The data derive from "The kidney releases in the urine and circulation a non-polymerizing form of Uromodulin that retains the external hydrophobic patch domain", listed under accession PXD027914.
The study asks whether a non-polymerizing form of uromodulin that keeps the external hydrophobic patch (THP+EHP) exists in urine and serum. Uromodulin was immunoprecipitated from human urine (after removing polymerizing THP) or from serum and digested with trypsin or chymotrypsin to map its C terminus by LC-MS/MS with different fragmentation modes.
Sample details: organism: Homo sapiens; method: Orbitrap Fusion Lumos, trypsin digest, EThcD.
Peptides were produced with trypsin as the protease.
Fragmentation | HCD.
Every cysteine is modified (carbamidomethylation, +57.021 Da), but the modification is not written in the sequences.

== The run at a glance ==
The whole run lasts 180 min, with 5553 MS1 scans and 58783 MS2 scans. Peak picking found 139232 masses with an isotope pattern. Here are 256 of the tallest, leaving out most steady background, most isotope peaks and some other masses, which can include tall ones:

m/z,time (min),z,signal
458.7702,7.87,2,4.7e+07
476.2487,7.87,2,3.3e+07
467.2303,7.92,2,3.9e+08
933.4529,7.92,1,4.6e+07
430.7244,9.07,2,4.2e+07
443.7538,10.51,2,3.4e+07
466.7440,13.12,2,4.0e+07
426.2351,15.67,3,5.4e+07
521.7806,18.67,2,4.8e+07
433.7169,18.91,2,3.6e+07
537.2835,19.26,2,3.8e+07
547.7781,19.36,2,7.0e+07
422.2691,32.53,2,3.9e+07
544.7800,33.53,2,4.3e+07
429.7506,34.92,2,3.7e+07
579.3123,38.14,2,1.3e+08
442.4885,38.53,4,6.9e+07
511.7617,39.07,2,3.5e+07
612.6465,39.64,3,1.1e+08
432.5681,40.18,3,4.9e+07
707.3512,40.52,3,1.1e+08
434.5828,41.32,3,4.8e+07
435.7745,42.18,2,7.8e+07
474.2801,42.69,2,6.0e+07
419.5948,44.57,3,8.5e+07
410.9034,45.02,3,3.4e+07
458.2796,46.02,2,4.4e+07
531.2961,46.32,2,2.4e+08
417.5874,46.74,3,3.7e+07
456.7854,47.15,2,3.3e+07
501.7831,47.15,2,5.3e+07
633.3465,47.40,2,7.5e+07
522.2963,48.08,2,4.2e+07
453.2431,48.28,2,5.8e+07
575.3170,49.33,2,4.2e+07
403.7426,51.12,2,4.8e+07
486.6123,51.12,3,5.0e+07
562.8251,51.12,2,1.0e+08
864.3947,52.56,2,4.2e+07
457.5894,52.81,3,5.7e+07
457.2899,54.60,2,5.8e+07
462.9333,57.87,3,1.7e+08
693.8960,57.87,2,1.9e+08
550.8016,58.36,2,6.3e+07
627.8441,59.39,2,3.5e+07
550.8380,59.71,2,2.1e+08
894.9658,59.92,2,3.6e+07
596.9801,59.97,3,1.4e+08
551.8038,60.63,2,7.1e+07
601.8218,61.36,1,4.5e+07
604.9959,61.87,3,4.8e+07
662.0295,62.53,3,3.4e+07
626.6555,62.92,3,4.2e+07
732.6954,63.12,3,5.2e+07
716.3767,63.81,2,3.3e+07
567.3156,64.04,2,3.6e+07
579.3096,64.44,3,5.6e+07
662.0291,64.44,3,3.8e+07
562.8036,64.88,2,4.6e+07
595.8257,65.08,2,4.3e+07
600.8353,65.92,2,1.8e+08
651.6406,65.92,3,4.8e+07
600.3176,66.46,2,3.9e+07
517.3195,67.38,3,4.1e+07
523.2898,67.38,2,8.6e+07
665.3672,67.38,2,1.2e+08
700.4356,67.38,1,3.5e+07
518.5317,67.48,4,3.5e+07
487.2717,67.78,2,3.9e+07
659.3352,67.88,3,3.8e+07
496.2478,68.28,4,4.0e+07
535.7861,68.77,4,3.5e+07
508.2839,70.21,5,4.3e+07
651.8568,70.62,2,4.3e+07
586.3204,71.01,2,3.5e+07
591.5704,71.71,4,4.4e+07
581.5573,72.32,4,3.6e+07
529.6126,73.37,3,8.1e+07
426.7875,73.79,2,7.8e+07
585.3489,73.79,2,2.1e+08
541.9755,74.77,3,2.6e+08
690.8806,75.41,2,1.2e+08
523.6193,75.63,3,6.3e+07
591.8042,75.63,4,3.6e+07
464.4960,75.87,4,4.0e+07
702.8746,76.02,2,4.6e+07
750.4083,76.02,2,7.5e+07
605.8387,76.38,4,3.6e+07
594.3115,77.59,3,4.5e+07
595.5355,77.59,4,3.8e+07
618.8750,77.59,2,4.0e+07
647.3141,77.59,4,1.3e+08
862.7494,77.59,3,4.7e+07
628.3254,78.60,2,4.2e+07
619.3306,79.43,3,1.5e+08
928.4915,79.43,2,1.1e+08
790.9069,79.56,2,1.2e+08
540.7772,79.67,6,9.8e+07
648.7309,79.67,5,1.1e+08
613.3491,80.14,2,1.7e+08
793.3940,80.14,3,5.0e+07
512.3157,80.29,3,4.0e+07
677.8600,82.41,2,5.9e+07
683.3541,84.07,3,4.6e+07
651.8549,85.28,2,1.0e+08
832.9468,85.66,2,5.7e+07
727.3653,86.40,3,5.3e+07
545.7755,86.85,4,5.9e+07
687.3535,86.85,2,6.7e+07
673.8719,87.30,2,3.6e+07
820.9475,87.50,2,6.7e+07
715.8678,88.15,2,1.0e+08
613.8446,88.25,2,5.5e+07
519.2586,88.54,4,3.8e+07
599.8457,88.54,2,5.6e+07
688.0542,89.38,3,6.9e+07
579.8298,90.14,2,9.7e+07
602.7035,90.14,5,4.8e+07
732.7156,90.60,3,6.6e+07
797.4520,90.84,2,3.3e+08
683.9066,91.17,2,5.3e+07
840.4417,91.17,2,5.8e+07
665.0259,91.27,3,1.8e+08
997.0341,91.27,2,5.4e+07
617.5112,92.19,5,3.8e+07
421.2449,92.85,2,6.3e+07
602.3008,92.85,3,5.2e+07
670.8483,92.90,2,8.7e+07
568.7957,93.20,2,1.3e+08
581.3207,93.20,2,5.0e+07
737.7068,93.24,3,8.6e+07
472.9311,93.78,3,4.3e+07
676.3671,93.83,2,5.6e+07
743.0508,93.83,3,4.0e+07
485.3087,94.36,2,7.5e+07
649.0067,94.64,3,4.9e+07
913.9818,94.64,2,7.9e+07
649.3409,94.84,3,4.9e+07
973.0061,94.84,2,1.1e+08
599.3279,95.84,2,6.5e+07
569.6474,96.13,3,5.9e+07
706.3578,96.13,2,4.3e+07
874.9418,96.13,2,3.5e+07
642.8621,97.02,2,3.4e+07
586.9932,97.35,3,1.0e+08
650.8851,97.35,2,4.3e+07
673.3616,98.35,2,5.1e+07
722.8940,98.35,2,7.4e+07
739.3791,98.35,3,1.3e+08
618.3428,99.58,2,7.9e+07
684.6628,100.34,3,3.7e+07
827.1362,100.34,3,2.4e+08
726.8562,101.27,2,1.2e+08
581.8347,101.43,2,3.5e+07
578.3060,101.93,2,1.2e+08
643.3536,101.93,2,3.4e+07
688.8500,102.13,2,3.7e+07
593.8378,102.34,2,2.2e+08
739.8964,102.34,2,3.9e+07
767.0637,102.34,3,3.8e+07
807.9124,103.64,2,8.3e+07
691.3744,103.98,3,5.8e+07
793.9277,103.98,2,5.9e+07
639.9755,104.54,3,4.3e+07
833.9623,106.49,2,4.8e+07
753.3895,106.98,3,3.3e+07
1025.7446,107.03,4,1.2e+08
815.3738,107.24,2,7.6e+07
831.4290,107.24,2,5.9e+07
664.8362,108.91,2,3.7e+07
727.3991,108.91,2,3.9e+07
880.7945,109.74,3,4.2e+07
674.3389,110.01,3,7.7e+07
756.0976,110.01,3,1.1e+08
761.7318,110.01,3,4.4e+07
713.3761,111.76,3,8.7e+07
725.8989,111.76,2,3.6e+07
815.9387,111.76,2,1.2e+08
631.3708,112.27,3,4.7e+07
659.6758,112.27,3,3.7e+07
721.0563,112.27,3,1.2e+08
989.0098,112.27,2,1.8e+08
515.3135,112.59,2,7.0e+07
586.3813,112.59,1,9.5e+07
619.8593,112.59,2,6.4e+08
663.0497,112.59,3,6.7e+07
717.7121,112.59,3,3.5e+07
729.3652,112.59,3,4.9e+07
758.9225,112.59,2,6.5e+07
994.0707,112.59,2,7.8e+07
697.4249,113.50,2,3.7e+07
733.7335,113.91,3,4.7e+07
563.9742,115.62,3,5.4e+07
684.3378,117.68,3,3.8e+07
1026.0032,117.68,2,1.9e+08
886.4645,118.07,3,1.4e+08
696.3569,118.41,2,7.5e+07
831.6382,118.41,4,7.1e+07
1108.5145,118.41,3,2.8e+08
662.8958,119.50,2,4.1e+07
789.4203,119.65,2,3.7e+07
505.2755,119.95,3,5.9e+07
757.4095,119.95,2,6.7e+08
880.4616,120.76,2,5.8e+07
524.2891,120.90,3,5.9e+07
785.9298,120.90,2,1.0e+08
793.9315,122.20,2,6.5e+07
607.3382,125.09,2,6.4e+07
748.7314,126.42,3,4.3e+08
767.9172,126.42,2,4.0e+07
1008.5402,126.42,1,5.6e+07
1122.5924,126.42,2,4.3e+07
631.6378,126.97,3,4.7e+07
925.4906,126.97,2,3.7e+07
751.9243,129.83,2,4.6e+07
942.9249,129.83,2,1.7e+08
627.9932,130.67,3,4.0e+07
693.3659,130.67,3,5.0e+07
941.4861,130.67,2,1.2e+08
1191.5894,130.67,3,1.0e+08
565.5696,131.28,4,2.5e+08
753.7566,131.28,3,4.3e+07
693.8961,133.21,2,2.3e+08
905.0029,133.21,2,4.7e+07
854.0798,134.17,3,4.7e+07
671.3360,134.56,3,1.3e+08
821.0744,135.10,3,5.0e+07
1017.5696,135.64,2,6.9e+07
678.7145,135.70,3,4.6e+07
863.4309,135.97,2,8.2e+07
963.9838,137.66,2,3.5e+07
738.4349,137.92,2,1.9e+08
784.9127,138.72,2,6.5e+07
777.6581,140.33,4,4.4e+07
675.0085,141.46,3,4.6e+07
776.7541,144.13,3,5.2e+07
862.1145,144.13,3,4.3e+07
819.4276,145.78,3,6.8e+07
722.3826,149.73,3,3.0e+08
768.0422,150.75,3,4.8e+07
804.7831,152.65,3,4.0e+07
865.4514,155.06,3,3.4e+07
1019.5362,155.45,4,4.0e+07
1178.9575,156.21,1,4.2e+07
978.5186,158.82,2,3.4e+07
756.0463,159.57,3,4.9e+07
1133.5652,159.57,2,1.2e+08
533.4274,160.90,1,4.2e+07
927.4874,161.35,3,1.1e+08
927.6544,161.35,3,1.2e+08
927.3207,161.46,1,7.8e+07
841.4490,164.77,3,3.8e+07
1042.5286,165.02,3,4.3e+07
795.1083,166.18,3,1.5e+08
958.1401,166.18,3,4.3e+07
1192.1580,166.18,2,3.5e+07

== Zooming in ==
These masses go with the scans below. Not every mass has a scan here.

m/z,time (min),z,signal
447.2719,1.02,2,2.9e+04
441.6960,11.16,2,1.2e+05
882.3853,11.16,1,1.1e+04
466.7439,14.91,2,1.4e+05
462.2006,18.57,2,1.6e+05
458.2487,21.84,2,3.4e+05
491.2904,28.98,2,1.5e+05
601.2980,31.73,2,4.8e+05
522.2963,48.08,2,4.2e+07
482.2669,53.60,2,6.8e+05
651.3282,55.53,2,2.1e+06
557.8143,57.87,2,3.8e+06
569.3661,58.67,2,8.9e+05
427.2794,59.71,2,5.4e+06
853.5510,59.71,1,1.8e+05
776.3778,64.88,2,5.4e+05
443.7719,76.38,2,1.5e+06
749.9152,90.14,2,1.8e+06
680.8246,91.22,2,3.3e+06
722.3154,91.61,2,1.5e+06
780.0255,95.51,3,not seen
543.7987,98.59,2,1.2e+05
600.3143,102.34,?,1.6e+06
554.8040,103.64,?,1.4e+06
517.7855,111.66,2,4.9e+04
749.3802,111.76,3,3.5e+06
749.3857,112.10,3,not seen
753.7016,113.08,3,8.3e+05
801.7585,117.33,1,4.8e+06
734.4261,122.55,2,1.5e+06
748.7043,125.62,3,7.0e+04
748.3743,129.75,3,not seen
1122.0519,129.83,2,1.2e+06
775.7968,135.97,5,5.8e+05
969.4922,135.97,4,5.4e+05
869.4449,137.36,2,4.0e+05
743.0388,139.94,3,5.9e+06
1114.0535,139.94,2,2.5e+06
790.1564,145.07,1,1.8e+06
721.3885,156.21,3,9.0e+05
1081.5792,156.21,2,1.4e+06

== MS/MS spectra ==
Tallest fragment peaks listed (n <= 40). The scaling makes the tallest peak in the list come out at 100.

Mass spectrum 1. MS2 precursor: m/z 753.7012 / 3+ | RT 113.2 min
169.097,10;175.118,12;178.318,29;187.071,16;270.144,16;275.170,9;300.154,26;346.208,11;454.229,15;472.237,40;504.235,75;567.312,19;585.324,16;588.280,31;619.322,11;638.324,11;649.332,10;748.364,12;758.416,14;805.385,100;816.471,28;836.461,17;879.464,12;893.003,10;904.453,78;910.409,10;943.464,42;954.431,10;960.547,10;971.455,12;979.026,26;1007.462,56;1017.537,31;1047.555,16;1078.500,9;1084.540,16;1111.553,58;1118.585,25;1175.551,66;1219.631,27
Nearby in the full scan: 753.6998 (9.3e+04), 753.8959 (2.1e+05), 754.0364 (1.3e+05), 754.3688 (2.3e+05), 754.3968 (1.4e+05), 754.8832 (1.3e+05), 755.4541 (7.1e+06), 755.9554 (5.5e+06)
Sequences that fit:
  GELFGPGNAQLPAPNM[+15.9949]LM[+15.9949]VDR: very likely, 90%
Annotation:
175.118 → y1
649.332 → y5
910.409 → y7
1007.462 → y8
504.235 → y8²⁺
1078.500 → y9
1175.551 → y10
588.280 → y10²⁺
187.071 → b2
300.154 → b3
971.455 → b10
1084.540 → b11
472.237 → y8-CH4SO²⁺
1111.553 → y10-CH4SO
954.431 → b10-NH3
943.464 → a10

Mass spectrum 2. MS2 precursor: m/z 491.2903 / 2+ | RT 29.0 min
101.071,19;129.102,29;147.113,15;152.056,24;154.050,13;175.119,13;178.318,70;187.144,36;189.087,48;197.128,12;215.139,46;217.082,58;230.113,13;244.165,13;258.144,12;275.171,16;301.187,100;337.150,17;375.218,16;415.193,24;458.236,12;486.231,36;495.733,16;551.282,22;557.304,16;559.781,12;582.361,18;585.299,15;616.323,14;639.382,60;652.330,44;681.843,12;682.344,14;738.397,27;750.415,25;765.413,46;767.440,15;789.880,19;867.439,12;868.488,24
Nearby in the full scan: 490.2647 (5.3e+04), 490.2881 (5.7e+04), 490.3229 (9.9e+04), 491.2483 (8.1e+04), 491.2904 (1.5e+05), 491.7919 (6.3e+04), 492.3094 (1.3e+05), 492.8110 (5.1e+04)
Sequences that fit:
  ITQGPALPGK: near certain, 99%
Annotation:
147.113 → y1
301.187 → y3
582.361 → y6
639.382 → y7
767.440 → y8
868.488 → y9
215.139 → b2
129.102 → y1-H2O
750.415 → y8-NH3
197.128 → b2-H2O
551.282 → b6-NH3
187.144 → a2
101.071 → imm Q

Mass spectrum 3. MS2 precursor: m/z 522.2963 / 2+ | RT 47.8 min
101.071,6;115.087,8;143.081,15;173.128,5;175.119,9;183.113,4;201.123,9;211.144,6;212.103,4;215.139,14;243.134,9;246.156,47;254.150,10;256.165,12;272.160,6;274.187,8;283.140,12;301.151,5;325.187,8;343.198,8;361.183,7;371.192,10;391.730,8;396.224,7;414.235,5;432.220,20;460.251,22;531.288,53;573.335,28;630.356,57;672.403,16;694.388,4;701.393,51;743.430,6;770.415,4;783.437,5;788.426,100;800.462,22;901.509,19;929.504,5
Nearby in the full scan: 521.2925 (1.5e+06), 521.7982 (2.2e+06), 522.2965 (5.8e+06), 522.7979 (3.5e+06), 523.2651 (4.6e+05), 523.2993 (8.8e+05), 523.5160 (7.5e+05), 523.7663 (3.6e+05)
Sequences that fit:
  AALSAVVADAR: near certain, 99%
Annotation:
175.119 → y1
246.156 → y2
361.183 → y3
432.220 → y4
531.288 → y5
630.356 → y6
701.393 → y7
788.426 → y8
901.509 → y9
143.081 → b2
256.165 → b3
343.198 → b4
414.235 → b5
770.415 → y8-H2O
325.187 → b4-H2O
396.224 → b5-H2O
115.087 → a2
173.128 → internal LS-CO
183.113 → internal LS-H2O
201.123 → internal LS
254.150 → internal ALS-H2O
272.160 → internal ALS

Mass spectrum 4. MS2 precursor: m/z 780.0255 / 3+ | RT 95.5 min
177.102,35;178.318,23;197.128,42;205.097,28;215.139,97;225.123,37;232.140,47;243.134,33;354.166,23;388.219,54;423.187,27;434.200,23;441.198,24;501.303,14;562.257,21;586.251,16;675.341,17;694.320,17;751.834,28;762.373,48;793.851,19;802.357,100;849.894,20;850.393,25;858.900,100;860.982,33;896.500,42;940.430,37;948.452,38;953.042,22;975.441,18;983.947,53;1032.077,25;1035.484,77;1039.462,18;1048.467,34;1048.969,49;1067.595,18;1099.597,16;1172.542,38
Sequences that fit:
  ELESYLTDNTHSWSLQSDGR: near certain, 99%
Annotation:
232.140 → y2
434.200 → y4
562.257 → y5
675.341 → y6
762.373 → y7
948.452 → y8
1035.484 → y9
1172.542 → y10
694.320 → y12²⁺
751.834 → y13²⁺
802.357 → y14²⁺
858.900 → y15²⁺
940.430 → y16²⁺
983.947 → y17²⁺
1048.467 → y18²⁺
243.134 → b2
793.851 → y14-NH3²⁺
849.894 → y15-H2O²⁺
850.393 → y15-NH3²⁺
975.441 → y17-NH3²⁺
1039.462 → y18-H2O²⁺
225.123 → b2-H2O
354.166 → b3-H2O
441.198 → b4-H2O
215.139 → a2
1048.969 → y18²⁺ isotope

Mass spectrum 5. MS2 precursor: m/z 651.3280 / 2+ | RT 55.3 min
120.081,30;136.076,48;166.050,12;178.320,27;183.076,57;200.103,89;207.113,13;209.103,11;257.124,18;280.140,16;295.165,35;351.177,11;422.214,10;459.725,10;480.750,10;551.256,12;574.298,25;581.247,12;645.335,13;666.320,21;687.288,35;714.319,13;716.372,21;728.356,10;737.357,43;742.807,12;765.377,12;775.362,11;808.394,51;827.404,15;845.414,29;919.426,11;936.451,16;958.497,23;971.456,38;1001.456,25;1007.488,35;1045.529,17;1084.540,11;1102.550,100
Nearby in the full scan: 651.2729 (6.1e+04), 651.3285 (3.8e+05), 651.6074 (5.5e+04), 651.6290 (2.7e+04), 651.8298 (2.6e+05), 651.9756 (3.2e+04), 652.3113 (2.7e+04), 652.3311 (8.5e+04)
Sequences that fit:
  AQGSLEAAHAAYL: near certain, 99%
Annotation:
295.165 → y2
574.298 → y5
645.335 → y6
716.372 → y7
845.414 → y8
958.497 → y9
1045.529 → y10
1102.550 → y11
200.103 → b2
257.124 → b3
728.356 → b8
936.451 → b10
1007.488 → b11
827.404 → y8-H2O
1084.540 → y11-H2O
183.076 → b2-NH3
919.426 → b10-NH3
459.725 → b10-H2O²⁺
209.103 → internal AH
280.140 → internal AAH
351.177 → internal AAHA
136.076 → imm Y

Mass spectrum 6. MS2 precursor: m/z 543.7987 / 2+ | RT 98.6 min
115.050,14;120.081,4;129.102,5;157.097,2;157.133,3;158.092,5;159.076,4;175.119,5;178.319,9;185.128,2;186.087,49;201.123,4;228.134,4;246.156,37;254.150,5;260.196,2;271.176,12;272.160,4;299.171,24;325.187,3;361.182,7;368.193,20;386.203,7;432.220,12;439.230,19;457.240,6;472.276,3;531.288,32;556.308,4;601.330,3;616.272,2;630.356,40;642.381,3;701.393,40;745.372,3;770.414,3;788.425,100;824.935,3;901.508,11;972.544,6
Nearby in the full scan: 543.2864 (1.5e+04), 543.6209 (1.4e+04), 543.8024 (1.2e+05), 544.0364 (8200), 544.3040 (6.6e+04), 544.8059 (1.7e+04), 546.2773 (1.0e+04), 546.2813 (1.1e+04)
Relative to scan 3, this peptide measures about 43.00 Da heavier. Recurring here: that scan's y2, y3, y4, y5, y6, y7, y8 and y9. Shifted by that mass: that scan's b2 to 186.087, b3 to 299.171, b4 to 386.203, b5 to 457.240.
Sequences that fit:
  [+43.0058]-AALSAVVADAR: very likely, 90%
Annotation:
175.119 → y1
246.156 → y2
361.182 → y3
432.220 → y4
531.288 → y5
630.356 → y6
701.393 → y7
788.425 → y8
901.508 → y9
972.544 → y10
115.050 → b1
186.087 → b2
299.171 → b3
386.203 → b4
457.240 → b5
556.308 → b6
770.414 → y8-H2O
368.193 → b4-H2O
439.230 → b5-H2O
158.092 → a2
271.176 → a3
157.133 → internal AL-CO
159.076 → internal SA
185.128 → internal AL
201.123 → internal LS
254.150 → internal ALS-H2O
272.160 → internal ALS

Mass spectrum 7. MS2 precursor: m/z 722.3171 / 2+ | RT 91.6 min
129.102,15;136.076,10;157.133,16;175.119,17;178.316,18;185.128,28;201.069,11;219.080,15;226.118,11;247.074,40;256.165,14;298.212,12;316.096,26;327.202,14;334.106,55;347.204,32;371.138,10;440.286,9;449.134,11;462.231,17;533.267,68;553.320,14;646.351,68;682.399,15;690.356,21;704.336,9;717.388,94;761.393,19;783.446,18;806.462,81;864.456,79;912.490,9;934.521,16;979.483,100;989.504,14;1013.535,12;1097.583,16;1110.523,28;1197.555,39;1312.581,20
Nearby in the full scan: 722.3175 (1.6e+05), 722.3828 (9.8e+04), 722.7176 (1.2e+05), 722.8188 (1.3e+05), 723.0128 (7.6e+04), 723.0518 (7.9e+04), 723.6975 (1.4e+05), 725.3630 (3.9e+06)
Sequences that fit:
  MDSMDFAIADATR: near certain, 99%
Annotation:
175.119 → y1
347.204 → y3
462.231 → y4
533.267 → y5
646.351 → y6
717.388 → y7
864.456 → y8
979.483 → y9
1110.523 → y10
1197.555 → y11
1312.581 → y12
247.074 → b2
334.106 → b3
316.096 → b3-H2O
219.080 → a2
256.165 → internal AIA
449.134 → internal DSMD
Another precursor seems to contribute: LALAAIEEEQYQPGVHAIGR [z=3] - b2 185.128, b3 298.212, b5 440.286, y5 553.320, y8 806.462, y9 934.521, y10 1097.583

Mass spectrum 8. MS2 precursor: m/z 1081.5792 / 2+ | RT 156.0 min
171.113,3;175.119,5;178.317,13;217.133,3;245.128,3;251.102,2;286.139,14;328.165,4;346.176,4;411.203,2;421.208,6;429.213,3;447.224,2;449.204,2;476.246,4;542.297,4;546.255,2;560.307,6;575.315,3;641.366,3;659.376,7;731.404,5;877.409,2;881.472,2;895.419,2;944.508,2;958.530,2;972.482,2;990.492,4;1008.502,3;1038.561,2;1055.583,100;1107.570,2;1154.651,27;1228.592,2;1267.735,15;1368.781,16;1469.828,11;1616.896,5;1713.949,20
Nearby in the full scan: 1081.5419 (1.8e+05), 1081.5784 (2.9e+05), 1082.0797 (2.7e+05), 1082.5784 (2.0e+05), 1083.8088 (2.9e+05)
Sequences that fit:
  VADYPFTTLVPNLGVVSVDR: near certain, 99%
Annotation:
175.119 → y1
476.246 → y4
575.315 → y5
731.404 → y7
958.530 → y9
1055.583 → y10
1154.651 → y11
1267.735 → y12
1368.781 → y13
1469.828 → y14
1616.896 → y15
1713.949 → y16
171.113 → b2
286.139 → b3
449.204 → b4
546.255 → b5
895.419 → b8
1008.502 → b9
1107.570 → b10
1038.561 → y10-NH3
877.409 → b8-H2O
990.492 → b9-H2O
421.208 → a4
217.133 → internal PF-CO
245.128 → internal PF
328.165 → internal PFT-H2O
346.176 → internal PFT
447.224 → internal PFTT
560.307 → internal PFTTL
659.376 → internal PFTTLV

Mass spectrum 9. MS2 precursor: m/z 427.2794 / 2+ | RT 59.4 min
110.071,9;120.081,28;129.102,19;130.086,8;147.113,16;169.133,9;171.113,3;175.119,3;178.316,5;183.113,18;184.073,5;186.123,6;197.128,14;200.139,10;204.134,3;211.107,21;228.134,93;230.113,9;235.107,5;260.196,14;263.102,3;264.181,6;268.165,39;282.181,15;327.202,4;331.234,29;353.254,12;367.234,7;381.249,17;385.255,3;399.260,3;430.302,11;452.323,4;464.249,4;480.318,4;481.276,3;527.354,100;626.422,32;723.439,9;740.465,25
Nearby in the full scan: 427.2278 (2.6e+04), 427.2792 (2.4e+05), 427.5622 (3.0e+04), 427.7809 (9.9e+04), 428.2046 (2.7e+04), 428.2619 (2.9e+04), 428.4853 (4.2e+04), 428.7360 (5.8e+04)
Sequences that fit:
  LNVPVALK: near certain, 99%
Annotation:
147.113 → y1
260.196 → y2
331.234 → y3
430.302 → y4
527.354 → y5
264.181 → y5²⁺
626.422 → y6
740.465 → y7
228.134 → b2
327.202 → b3
129.102 → y1-H2O
130.086 → y1-NH3
723.439 → y7-NH3
211.107 → b2-NH3
200.139 → a2
169.133 → internal VP-CO
171.113 → internal VA
197.128 → internal VP
268.165 → internal PVA
367.234 → internal VPVA
381.249 → internal PVAL

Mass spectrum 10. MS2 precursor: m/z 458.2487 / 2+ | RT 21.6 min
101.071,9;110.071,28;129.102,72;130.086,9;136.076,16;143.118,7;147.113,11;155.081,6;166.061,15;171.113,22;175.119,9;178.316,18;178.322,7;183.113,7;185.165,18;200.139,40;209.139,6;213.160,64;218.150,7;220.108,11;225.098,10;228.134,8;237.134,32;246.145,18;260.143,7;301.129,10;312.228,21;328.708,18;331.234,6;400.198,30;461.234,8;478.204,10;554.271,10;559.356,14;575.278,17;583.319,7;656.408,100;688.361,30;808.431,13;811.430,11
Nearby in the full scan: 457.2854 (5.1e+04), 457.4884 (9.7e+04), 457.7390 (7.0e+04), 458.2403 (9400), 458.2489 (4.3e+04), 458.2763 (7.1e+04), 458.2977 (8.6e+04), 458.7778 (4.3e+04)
Sequences that fit:
  NLLNAGADK: near certain, 99%
Annotation:
147.113 → y1
461.234 → y5
575.278 → y6
688.361 → y7
228.134 → b2
583.319 → b6
129.102 → y1-H2O
130.086 → y1-NH3
200.139 → a2

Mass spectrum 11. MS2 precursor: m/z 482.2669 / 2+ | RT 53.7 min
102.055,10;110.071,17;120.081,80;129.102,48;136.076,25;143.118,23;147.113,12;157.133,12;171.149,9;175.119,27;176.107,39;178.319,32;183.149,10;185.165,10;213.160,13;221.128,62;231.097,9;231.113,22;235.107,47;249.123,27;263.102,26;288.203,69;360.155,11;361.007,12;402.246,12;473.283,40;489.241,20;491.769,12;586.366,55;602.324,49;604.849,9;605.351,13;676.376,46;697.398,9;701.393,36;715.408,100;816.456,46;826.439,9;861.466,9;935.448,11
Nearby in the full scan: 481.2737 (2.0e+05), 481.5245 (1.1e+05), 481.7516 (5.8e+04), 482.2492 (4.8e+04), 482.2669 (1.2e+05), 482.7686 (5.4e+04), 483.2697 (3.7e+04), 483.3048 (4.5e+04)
Sequences that fit:
  FTELANLR: near certain, 99%
Annotation:
175.119 → y1
288.203 → y2
402.246 → y3
473.283 → y4
586.366 → y5
715.408 → y6
816.456 → y7
249.123 → b2
697.398 → y6-H2O
231.113 → b2-H2O
360.155 → b3-H2O
221.128 → a2
231.097 → internal TE
102.055 → imm E
120.081 → imm F

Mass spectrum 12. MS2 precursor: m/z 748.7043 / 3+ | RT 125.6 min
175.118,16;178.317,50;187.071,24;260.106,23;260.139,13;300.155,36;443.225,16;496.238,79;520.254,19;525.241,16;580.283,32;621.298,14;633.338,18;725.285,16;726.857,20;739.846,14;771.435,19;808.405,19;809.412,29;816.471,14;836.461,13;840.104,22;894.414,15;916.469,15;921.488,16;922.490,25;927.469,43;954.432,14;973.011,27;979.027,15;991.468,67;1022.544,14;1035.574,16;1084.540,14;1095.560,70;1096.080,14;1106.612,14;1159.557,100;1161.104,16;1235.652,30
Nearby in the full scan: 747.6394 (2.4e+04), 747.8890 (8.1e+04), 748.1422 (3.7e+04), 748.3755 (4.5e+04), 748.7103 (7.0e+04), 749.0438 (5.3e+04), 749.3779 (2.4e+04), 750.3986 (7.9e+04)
Sequences that fit:
  GELFGPGNAQLPAPNM[+15.9949]LMVDR selected as M+1: very likely, 90%
Annotation:
175.118 → y1
520.254 → y4
633.338 → y5
894.414 → y7
991.468 → y8
496.238 → y8²⁺
1159.557 → y10
580.283 → y10²⁺
187.071 → b2
300.155 → b3
1084.540 → b11
927.469 → y8-CH4SO
1095.560 → y10-CH4SO
954.432 → b10-NH3

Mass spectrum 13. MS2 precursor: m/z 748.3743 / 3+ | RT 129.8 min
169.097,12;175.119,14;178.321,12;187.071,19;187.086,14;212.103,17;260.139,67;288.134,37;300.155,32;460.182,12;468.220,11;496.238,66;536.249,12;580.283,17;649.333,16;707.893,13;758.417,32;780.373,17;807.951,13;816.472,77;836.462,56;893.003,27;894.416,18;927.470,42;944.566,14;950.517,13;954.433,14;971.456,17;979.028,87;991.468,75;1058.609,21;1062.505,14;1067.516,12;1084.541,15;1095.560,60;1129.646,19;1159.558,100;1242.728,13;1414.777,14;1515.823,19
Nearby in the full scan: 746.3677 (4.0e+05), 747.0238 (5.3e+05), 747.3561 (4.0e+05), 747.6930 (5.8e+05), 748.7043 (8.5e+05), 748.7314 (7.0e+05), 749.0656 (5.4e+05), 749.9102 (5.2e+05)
Relative to scan 1, the neutral mass is about 15.98 Da lighter. The peaks in common include that scan's b2, b3, b10, b11, y1 and y5. Moved by the same mass, divided by the ion's charge: scan 1's y7 to 894.416, y8 to 991.468, y8²⁺ to 496.238, y9 to 1062.505, y10 to 1159.558.
Sequences that fit:
  GELFGPGNAQLPAPNMLM[+15.9949]VDR: very likely, 90%
Annotation:
175.119 → y1
536.249 → y4
649.333 → y5
780.373 → y6
894.416 → y7
991.468 → y8
496.238 → y8²⁺
1062.505 → y9
1159.558 → y10
580.283 → y10²⁺
187.071 → b2
300.155 → b3
971.456 → b10
1084.541 → b11
927.470 → y8-CH4SO
1095.560 → y10-CH4SO
954.433 → b10-NH3
1067.516 → b11-NH3
212.103 → internal GPG
468.220 → internal PGNAQ
Another precursor seems to contribute: TWGDLGVTGDLANKPVQLFGR [z=3] - b2 288.134, b4 460.182, y7 816.472, y8 944.566, y9 1058.609, y10 1129.646, y11 1242.728, y13 1414.777, y14 1515.823

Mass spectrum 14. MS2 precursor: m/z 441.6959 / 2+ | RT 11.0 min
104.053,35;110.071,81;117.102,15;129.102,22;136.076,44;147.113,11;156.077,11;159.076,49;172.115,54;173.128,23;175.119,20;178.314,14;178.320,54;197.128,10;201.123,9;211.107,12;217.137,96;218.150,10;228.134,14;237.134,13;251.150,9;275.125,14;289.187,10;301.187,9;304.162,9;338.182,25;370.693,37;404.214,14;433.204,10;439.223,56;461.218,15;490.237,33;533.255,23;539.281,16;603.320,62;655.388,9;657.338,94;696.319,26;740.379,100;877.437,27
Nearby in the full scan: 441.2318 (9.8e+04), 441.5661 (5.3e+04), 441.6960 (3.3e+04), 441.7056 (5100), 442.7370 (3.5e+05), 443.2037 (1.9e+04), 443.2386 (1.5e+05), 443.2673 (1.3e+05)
Sequences that fit:
  DAYEDAAK: very likely, 95%
Annotation:
147.113 → y1
218.150 → y2
289.187 → y3
404.214 → y4
533.255 → y5
696.319 → y6
129.102 → y1-H2O
201.123 → y2-NH3
159.076 → a2
136.076 → imm Y

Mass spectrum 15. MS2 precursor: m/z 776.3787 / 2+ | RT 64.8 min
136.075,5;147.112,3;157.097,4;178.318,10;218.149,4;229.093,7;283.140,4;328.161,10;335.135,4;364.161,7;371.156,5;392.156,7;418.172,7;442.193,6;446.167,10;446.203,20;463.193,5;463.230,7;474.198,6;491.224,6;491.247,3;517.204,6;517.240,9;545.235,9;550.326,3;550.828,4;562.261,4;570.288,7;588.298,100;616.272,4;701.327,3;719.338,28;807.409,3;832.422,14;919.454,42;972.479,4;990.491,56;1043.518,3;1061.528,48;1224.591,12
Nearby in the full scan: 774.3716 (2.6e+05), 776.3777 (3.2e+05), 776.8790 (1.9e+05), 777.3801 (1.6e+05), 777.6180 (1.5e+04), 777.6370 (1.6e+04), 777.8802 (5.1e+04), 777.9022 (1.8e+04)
Sequences that fit:
  VGGNYAASLMPGSEAK: near certain, 99%
Annotation:
147.112 → y1
218.149 → y2
491.247 → y5
588.298 → y6
719.338 → y7
832.422 → y8
919.454 → y9
990.491 → y10
1224.591 → y12
157.097 → b2
328.161 → b4
491.224 → b5
562.261 → b6
570.288 → y6-H2O
701.327 → y7-H2O
972.479 → y10-H2O
474.198 → b5-NH3
545.235 → b6-NH3
616.272 → b7-NH3
463.230 → a5
229.093 → internal GGN
335.135 → internal GNY
371.156 → internal PGSE
392.156 → internal GGNY
442.193 → internal PGSEA
136.075 → imm Y

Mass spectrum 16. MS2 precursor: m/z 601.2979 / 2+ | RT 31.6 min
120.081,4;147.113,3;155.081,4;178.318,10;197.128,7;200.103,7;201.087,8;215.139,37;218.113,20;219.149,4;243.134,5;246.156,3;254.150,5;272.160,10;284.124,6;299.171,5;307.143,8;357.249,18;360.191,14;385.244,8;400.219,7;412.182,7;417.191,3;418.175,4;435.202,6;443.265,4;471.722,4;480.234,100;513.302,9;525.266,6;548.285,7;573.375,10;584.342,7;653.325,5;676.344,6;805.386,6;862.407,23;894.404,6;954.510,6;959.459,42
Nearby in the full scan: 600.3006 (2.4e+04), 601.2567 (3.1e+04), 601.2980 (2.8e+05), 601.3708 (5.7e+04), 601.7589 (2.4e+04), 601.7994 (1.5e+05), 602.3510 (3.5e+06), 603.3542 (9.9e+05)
Sequences that fit:
  EIPGEQIQCK: near certain, 99%
Annotation:
147.113 → y1
307.143 → y2
435.202 → y3
548.285 → y4
676.344 → y5
805.386 → y6
862.407 → y7
959.459 → y8
480.234 → y8²⁺
243.134 → b2
417.191 → y3-H2O
418.175 → y3-NH3
471.722 → y8-NH3²⁺
215.139 → a2
155.081 → internal PG
284.124 → internal PGE
412.182 → internal PGEQ
525.266 → internal PGEQI
653.325 → internal PGEQIQ

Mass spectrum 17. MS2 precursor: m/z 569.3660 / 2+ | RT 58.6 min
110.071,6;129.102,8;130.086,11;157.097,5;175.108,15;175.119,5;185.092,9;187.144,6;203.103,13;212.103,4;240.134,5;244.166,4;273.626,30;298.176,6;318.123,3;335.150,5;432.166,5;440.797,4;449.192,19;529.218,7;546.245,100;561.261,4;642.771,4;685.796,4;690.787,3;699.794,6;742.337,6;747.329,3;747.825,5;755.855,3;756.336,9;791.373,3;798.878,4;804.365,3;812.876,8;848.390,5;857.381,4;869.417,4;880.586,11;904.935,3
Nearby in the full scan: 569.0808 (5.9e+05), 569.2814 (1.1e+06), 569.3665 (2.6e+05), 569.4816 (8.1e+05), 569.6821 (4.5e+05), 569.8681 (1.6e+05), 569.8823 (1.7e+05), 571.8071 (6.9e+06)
Sequences that fit:
  KEPLVLTLPK: toss-up, 60%
Annotation:
244.166 → y2
880.586 → y8
440.797 → y8²⁺
129.102 → y1-H2O
130.086 → y1-NH3
240.134 → b2-H2O

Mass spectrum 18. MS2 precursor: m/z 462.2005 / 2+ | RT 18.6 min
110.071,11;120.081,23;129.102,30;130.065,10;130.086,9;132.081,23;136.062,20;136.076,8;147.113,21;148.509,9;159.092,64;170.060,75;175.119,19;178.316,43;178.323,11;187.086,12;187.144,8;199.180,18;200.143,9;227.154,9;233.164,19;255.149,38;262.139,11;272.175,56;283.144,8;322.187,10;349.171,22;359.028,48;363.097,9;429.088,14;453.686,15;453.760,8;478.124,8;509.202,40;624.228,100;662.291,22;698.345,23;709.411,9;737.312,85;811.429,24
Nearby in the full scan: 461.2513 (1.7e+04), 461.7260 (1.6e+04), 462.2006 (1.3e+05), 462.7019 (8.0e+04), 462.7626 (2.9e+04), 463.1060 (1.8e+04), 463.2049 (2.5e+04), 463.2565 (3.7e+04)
Sequences that fit:
  WIDCSDK: near certain, 99%
Annotation:
147.113 → y1
262.139 → y2
349.171 → y3
509.202 → y4
624.228 → y5
737.312 → y6
129.102 → y1-H2O
130.086 → y1-NH3
272.175 → a2
453.686 → precursor-NH3²⁺
363.097 → internal DCS
478.124 → internal DCSD
159.092 → imm W

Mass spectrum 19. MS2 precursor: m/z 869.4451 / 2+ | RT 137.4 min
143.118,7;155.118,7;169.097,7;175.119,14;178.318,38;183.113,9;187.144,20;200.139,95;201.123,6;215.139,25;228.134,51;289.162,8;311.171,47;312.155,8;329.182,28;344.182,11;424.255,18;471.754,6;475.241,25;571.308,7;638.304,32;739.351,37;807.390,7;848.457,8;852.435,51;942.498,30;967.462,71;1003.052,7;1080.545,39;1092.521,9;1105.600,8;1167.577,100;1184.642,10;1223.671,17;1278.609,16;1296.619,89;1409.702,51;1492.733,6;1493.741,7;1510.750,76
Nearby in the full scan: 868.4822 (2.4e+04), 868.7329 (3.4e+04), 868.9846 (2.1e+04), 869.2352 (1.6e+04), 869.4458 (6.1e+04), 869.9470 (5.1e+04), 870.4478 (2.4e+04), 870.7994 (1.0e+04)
Sequences that fit:
  NITLESLDLTYWNR: near certain, 99%
Annotation:
175.119 → y1
289.162 → y2
475.241 → y3
638.304 → y4
739.351 → y5
852.435 → y6
967.462 → y7
1080.545 → y8
1167.577 → y9
1296.619 → y10
1409.702 → y11
1510.750 → y12
228.134 → b2
329.182 → b3
571.308 → b5
1278.609 → y10-H2O
1492.733 → y12-H2O
311.171 → b3-H2O
312.155 → b3-NH3
424.255 → b4-H2O
200.139 → a2
183.113 → internal SL-H2O
187.144 → internal IT-CO
201.123 → internal SL
215.139 → internal IT
344.182 → internal TLE
1493.741 → y12-H2O isotope

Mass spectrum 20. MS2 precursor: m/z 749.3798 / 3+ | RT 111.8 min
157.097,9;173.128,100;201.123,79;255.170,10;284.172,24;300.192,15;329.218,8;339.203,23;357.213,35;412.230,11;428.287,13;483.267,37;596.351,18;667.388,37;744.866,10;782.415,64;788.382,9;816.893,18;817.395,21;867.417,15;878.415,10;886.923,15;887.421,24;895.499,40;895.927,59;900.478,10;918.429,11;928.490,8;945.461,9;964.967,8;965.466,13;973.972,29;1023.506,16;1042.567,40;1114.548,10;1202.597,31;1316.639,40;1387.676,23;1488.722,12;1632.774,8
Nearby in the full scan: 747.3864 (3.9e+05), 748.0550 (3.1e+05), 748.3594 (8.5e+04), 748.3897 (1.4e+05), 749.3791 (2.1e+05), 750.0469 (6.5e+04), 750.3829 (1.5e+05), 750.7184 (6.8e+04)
Sequences that fit:
  SIVGVGTGSTANCFIDALAQHK: near certain, 99%
Annotation:
284.172 → y2
412.230 → y3
483.267 → y4
596.351 → y5
667.388 → y6
782.415 → y7
895.499 → y8
1042.567 → y9
1202.597 → y10
1316.639 → y11
1387.676 → y12
1488.722 → y13
744.866 → y13²⁺
788.382 → y14²⁺
1632.774 → y15
816.893 → y15²⁺
867.417 → y16²⁺
895.927 → y17²⁺
945.461 → y18²⁺
973.972 → y19²⁺
1023.506 → y20²⁺
201.123 → b2
300.192 → b3
357.213 → b4
886.923 → y17-H2O²⁺
887.421 → y17-NH3²⁺
964.967 → y19-H2O²⁺
965.466 → y19-NH3²⁺
339.203 → b4-H2O
173.128 → a2
329.218 → a4
157.097 → internal VG
817.395 → y15²⁺ isotope

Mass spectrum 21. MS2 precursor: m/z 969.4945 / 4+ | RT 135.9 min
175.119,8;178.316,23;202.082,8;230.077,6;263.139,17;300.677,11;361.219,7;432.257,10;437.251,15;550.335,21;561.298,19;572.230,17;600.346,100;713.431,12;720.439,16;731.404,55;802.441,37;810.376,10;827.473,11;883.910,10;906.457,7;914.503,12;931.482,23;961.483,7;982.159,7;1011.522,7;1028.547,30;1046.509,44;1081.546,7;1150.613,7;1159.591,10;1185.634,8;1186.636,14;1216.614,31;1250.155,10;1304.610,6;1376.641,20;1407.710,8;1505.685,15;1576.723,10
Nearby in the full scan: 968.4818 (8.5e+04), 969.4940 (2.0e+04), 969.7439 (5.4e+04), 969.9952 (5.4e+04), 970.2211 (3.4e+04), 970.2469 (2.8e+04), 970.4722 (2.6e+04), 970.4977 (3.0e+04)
Sequences that fit:
  SVLHLGLPDVYVEHAKPAQMLAECGLDEAGIEASVR: very likely, 90%
Annotation:
175.119 → y1
361.219 → y3
432.257 → y4
561.298 → y5
731.404 → y7
802.441 → y8
931.482 → y9
1046.509 → y10
1159.591 → y11
1216.614 → y12
1376.641 → y13
1505.685 → y14
1576.723 → y15
437.251 → b4
550.335 → b5
720.439 → b7
1185.634 → b22²⁺
1250.155 → b23²⁺
982.159 → b27³⁺
914.503 → b9-H2O
263.139 → internal VY

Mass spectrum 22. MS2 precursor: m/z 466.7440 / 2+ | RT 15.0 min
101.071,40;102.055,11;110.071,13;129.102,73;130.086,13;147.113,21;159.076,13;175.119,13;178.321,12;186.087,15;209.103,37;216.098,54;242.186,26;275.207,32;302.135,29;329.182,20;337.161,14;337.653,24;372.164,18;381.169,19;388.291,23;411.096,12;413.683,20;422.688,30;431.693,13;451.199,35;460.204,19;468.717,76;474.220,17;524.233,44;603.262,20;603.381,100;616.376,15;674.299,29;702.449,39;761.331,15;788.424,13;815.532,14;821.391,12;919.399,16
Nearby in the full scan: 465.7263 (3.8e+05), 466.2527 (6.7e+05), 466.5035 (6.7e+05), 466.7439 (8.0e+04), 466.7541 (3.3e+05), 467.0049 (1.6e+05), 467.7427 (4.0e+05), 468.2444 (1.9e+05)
Sequences that fit:
  GSGDSQLIR: likely, 75%
Annotation:
175.119 → y1
616.376 → y5
788.424 → y7
101.071 → imm Q
Another precursor seems to contribute: AHQHEASTGQLVSQLKK [z=4] - y1 147.113, b2 209.103, y2 275.207, b3 337.161, y3 388.291, b4 474.220, b5 603.262, y5 603.381, b6 674.299, y6 702.449, b7 761.331, y7 815.532, b9 919.399

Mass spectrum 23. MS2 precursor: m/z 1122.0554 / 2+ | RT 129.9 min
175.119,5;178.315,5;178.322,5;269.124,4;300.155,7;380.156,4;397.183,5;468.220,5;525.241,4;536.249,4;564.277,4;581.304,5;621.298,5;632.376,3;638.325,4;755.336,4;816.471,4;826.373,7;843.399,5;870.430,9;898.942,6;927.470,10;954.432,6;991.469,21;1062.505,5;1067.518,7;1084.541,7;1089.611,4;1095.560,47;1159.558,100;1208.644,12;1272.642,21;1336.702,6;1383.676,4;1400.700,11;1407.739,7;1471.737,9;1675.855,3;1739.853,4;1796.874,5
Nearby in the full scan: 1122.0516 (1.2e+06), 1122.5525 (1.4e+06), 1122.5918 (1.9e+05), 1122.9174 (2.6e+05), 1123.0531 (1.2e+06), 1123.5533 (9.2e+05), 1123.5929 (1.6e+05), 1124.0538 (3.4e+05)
Same neutral mass as scan 13, in a different charge state and at about the same time. The peaks in common include scan 13's b3, b11, y1, y4, y8, y9 and y10.
Sequences that fit:
  GELFGPGNAQLPAPNMLM[+15.9949]VDR: very likely, 95%
Annotation:
175.119 → y1
536.249 → y4
991.469 → y8
1062.505 → y9
1159.558 → y10
1272.642 → y11
1400.700 → y12
1471.737 → y13
1739.853 → y16
870.430 → y16²⁺
1796.874 → y17
898.942 → y17²⁺
300.155 → b3
843.399 → b9
1084.541 → b11
927.470 → y8-CH4SO
1095.560 → y10-CH4SO
1208.644 → y11-CH4SO
1336.702 → y12-CH4SO
1383.676 → y12-NH3
1407.739 → y13-CH4SO
1675.855 → y16-CH4SO
755.336 → b8-NH3
826.373 → b9-NH3
954.432 → b10-NH3
1067.518 → b11-NH3
269.124 → internal PGN
468.220 → internal PGNAQ
581.304 → internal PGNAQL

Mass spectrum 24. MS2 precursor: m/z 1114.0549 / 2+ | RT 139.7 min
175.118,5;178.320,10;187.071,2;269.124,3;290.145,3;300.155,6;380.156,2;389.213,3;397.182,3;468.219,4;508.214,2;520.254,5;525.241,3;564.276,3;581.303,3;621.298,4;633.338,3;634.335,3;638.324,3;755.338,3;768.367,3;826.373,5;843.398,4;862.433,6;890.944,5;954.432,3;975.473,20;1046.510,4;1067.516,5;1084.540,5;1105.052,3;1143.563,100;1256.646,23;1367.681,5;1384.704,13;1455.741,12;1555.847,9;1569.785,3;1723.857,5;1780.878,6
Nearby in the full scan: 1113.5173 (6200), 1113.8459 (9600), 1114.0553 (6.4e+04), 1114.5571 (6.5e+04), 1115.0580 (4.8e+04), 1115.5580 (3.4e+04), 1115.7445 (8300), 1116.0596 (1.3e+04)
Relative to scan 23, the neutral mass is about 16.00 Da lighter. The peaks in common include that scan's b3, b9, b11 and y1. Moved by the same mass: scan 23's y4 to 520.254, y8 to 975.473, y9 to 1046.510, y10 to 1143.563, y11 to 1256.646.
Sequences that fit:
  GELFGPGNAQLPAPNMLMVDR: near certain, 99%
Annotation:
175.118 → y1
290.145 → y2
389.213 → y3
520.254 → y4
633.338 → y5
975.473 → y8
1046.510 → y9
1143.563 → y10
1256.646 → y11
1384.704 → y12
1455.741 → y13
1569.785 → y14
1723.857 → y16
862.433 → y16²⁺
1780.878 → y17
890.944 → y17²⁺
187.071 → b2
300.155 → b3
843.398 → b9
1084.540 → b11
1367.681 → y12-NH3
755.338 → b8-NH3
826.373 → b9-NH3
954.432 → b10-NH3
1067.516 → b11-NH3
1105.052 → precursor-H2O²⁺
269.124 → internal PGN
468.219 → internal PGNAQ
581.303 → internal PGNAQL

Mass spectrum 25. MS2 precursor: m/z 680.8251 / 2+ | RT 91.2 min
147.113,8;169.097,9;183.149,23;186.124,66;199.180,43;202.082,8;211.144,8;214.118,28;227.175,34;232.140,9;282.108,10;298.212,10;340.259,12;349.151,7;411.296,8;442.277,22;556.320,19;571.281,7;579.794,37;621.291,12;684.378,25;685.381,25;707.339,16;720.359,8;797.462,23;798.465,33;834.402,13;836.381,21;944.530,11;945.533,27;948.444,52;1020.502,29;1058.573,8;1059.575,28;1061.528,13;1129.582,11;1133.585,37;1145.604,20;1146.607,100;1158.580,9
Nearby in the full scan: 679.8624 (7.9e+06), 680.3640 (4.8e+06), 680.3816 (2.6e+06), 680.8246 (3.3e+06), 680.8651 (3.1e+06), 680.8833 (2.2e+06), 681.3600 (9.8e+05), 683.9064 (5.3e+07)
Sequences that fit:
  DSPINNVDDMLK: near certain, 99%
Annotation:
147.113 → y1
621.291 → y5
720.359 → y6
834.402 → y7
948.444 → y8
1061.528 → y9
1158.580 → y10
579.794 → y10²⁺
571.281 → y10-NH3²⁺
282.108 → b3-H2O
Another precursor seems to contribute: NVSNFLQNPLGR [z=2] - b2 214.118, y2 232.140, y4 442.277, y5 556.320, y6 684.378, y7 797.462, y8 944.530, y9 1058.573, y10 1145.604

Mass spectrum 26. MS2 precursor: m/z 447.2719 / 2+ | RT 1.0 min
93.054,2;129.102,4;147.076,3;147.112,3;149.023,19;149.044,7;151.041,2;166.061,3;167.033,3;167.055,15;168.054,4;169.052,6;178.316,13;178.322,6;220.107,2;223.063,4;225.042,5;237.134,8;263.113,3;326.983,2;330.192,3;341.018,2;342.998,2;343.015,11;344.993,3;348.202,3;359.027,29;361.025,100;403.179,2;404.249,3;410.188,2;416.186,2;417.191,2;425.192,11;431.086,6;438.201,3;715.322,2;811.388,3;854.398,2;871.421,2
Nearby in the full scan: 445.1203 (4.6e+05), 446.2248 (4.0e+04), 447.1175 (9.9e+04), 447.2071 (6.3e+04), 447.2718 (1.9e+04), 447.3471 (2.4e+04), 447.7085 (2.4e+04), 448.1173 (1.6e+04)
Sequences that fit: unidentified

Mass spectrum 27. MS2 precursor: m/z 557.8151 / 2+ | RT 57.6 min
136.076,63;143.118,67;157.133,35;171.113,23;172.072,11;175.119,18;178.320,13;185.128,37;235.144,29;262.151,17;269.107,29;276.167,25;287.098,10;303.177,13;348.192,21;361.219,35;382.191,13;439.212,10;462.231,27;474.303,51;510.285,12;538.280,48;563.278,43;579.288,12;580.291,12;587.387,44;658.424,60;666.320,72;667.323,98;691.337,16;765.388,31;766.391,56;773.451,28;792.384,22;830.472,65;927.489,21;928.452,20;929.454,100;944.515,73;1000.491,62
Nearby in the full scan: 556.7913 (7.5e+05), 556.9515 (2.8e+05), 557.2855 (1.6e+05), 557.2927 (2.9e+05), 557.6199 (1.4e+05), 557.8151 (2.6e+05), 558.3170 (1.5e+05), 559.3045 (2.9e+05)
Sequences that fit:
  GLNGDALIVSR: near certain, 99%
Annotation:
175.119 → y1
262.151 → y2
361.219 → y3
474.303 → y4
587.387 → y5
658.424 → y6
773.451 → y7
830.472 → y8
944.515 → y9
171.113 → b2
927.489 → y9-NH3
143.118 → a2
287.098 → internal NGD
Another precursor seems to contribute: IAYVSFEQR [z=2] - b2 185.128, y2 303.177, b3 348.192, y4 579.288, y5 666.320, y6 765.388, y7 928.452

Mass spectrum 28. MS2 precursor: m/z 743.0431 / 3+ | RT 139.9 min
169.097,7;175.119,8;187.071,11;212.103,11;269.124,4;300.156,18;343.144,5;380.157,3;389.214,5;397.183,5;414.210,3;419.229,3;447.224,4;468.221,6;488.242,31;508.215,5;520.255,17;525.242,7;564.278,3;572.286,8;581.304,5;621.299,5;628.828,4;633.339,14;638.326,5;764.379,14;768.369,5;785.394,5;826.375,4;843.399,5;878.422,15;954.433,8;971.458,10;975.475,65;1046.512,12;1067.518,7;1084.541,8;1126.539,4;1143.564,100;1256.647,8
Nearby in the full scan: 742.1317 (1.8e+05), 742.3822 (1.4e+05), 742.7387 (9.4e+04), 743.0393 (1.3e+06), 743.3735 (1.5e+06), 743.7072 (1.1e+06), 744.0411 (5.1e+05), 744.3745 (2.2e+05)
The same neutral mass as scan 24, in a different charge state and at about the same time. The peaks in common include scan 24's y1, y3, y4, y5, y8, y9, y10 and y11.
Sequences that fit:
  GELFGPGNAQLPAPNMLMVDR: very likely, 90%
Annotation:
175.119 → y1
389.214 → y3
520.255 → y4
633.339 → y5
764.379 → y6
878.422 → y7
975.475 → y8
488.242 → y8²⁺
1046.512 → y9
1143.564 → y10
572.286 → y10²⁺
1256.647 → y11
628.828 → y11²⁺
785.394 → y14²⁺
187.071 → b2
300.156 → b3
447.224 → b4
843.399 → b9
971.458 → b10
1084.541 → b11
1126.539 → y10-NH3
826.375 → b9-NH3
954.433 → b10-NH3
1067.518 → b11-NH3
419.229 → a4
169.097 → internal PA
212.103 → internal PN
269.124 → internal PGN
343.144 → internal PNM
468.221 → internal PGNAQ
581.304 → internal PGNAQL

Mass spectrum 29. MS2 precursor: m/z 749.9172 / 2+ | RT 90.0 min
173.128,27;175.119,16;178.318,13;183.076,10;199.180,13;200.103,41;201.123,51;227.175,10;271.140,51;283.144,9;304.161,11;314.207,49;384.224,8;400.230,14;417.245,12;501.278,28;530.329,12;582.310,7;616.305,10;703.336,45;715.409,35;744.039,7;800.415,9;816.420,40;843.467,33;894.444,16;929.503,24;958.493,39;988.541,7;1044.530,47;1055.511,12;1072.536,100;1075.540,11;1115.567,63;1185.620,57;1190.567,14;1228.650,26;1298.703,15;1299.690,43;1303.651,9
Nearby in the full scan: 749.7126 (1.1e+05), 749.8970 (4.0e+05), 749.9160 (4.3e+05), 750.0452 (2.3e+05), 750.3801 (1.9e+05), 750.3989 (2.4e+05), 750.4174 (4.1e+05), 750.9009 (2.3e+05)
Sequences that fit:
  SLLLNDQGQLLER: near certain, 99%
Annotation:
175.119 → y1
304.161 → y2
417.245 → y3
530.329 → y4
715.409 → y6
843.467 → y7
958.493 → y8
1072.536 → y9
1185.620 → y10
1298.703 → y11
201.123 → b2
314.207 → b3
1055.511 → y9-NH3
173.128 → a2
199.180 → internal LL-CO
227.175 → internal LL
Another precursor seems to contribute: AQALADLLSDTPQR [z=2] - b2 200.103, b3 271.140, b4 384.224, y3 400.230, y4 501.278, y5 616.305, y6 703.336, y7 816.420, y8 929.503, y9 1044.530, y10 1115.567, y11 1228.650, y12 1299.690

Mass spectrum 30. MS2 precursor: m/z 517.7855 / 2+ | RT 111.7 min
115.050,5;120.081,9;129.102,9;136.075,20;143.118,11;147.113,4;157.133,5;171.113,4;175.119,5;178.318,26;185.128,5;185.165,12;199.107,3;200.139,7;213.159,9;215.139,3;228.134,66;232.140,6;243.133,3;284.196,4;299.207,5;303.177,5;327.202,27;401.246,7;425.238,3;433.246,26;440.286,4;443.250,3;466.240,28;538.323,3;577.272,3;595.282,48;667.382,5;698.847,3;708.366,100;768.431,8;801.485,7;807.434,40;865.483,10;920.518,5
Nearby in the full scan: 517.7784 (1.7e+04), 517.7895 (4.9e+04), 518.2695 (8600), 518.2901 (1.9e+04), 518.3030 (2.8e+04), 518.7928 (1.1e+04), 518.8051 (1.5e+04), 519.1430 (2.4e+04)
Sequences that fit:
  [+43.0058]-ALVLEYAGR: very likely, 85%
Annotation:
175.119 → y1
232.140 → y2
303.177 → y3
466.240 → y4
595.282 → y5
708.366 → y6
807.434 → y7
920.518 → y8
115.050 → b1
228.134 → b2
327.202 → b3
440.286 → b4
577.272 → y5-H2O
200.139 → a2
299.207 → a3
185.165 → internal LV-CO
213.159 → internal LV
215.139 → internal LE-CO
243.133 → internal LE
136.075 → imm Y

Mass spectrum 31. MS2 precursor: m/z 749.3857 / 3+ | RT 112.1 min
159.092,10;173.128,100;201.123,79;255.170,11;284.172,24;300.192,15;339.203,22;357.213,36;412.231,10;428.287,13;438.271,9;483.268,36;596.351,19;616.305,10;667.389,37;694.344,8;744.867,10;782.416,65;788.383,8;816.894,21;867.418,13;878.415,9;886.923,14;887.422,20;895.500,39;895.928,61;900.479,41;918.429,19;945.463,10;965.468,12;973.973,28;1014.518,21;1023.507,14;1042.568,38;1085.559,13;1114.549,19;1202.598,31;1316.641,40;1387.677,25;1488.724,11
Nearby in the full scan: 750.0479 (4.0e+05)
Same precursor as scan 20 and at about the same time. The peaks in common include scan 20's y13²⁺, y14²⁺, y15²⁺, y16²⁺, y17²⁺, y18²⁺, y19²⁺ and y20²⁺.
Sequences that fit:
  SIVGVGTGSTANCFIDALAQHK: very likely, 90%
Annotation:
284.172 → y2
412.231 → y3
483.268 → y4
596.351 → y5
667.389 → y6
782.416 → y7
895.500 → y8
1042.568 → y9
1202.598 → y10
1316.641 → y11
1387.677 → y12
694.344 → y12²⁺
1488.724 → y13
744.867 → y13²⁺
788.383 → y14²⁺
816.894 → y15²⁺
867.418 → y16²⁺
895.928 → y17²⁺
945.463 → y18²⁺
973.973 → y19²⁺
1023.507 → y20²⁺
201.123 → b2
300.192 → b3
357.213 → b4
886.923 → y17-H2O²⁺
887.422 → y17-NH3²⁺
965.468 → y19-NH3²⁺
339.203 → b4-H2O
438.271 → b5-H2O
173.128 → a2

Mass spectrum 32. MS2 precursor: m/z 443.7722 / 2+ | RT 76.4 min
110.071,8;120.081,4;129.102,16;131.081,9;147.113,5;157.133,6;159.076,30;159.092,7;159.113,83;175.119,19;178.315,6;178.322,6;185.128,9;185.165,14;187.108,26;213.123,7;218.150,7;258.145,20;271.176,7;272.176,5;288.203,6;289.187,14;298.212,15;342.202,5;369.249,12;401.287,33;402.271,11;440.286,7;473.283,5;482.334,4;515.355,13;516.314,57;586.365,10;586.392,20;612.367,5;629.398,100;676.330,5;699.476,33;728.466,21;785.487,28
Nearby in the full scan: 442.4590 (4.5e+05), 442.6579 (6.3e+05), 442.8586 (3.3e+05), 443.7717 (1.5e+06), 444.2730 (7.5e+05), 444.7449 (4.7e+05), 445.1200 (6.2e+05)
Sequences that fit:
  TGVIDILR: near certain, 99%
Annotation:
175.119 → y1
288.203 → y2
401.287 → y3
516.314 → y4
629.398 → y5
728.466 → y6
785.487 → y7
159.076 → b2
258.145 → b3
271.176 → y2-NH3
612.367 → y5-NH3
131.081 → a2
342.202 → internal IDI

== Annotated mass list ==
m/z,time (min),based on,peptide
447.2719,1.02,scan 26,unknown
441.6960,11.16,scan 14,DAYEDAAK
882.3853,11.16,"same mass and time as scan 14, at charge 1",DAYEDAAK
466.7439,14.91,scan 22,GSGDSQLIR (uncertain)
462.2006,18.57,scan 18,WIDCSDK
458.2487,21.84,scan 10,NLLNAGADK
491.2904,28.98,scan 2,ITQGPALPGK
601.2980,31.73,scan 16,EIPGEQIQCK
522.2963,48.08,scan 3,AALSAVVADAR
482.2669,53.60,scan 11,FTELANLR
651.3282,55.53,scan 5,AQGSLEAAHAAYL
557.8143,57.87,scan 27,GLNGDALIVSR
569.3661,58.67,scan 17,KEPLVLTLPK (uncertain)
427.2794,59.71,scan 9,LNVPVALK
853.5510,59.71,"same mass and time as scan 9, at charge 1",LNVPVALK
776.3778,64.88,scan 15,VGGNYAASLMPGSEAK
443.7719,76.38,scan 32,TGVIDILR
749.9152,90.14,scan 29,SLLLNDQGQLLER
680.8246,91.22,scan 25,DSPINNVDDMLK
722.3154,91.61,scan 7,MDSMDFAIADATR
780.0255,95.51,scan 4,ELESYLTDNTHSWSLQSDGR
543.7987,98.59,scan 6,[+43.0058]-AALSAVVADAR
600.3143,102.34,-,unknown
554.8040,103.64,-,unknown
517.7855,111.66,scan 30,[+43.0058]-ALVLEYAGR
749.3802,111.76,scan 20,SIVGVGTGSTANCFIDALAQHK
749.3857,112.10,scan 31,SIVGVGTGSTANCFIDALAQHK
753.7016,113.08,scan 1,GELFGPGNAQLPAPNM[+15.9949]LM[+15.9949]VDR
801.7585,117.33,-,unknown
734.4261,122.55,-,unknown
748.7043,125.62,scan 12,GELFGPGNAQLPAPNM[+15.9949]LMVDR selected as M+1
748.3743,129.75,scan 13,GELFGPGNAQLPAPNMLM[+15.9949]VDR
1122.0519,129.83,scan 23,GELFGPGNAQLPAPNMLM[+15.9949]VDR
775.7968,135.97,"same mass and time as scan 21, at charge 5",SVLHLGLPDVYVEHAKPAQMLAECGLDEAGIEASVR
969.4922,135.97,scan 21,SVLHLGLPDVYVEHAKPAQMLAECGLDEAGIEASVR
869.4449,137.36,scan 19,NITLESLDLTYWNR
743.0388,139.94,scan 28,GELFGPGNAQLPAPNMLMVDR
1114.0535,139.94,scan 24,GELFGPGNAQLPAPNMLMVDR
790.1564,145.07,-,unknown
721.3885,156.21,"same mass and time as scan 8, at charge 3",VADYPFTTLVPNLGVVSVDR
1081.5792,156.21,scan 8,VADYPFTTLVPNLGVVSVDR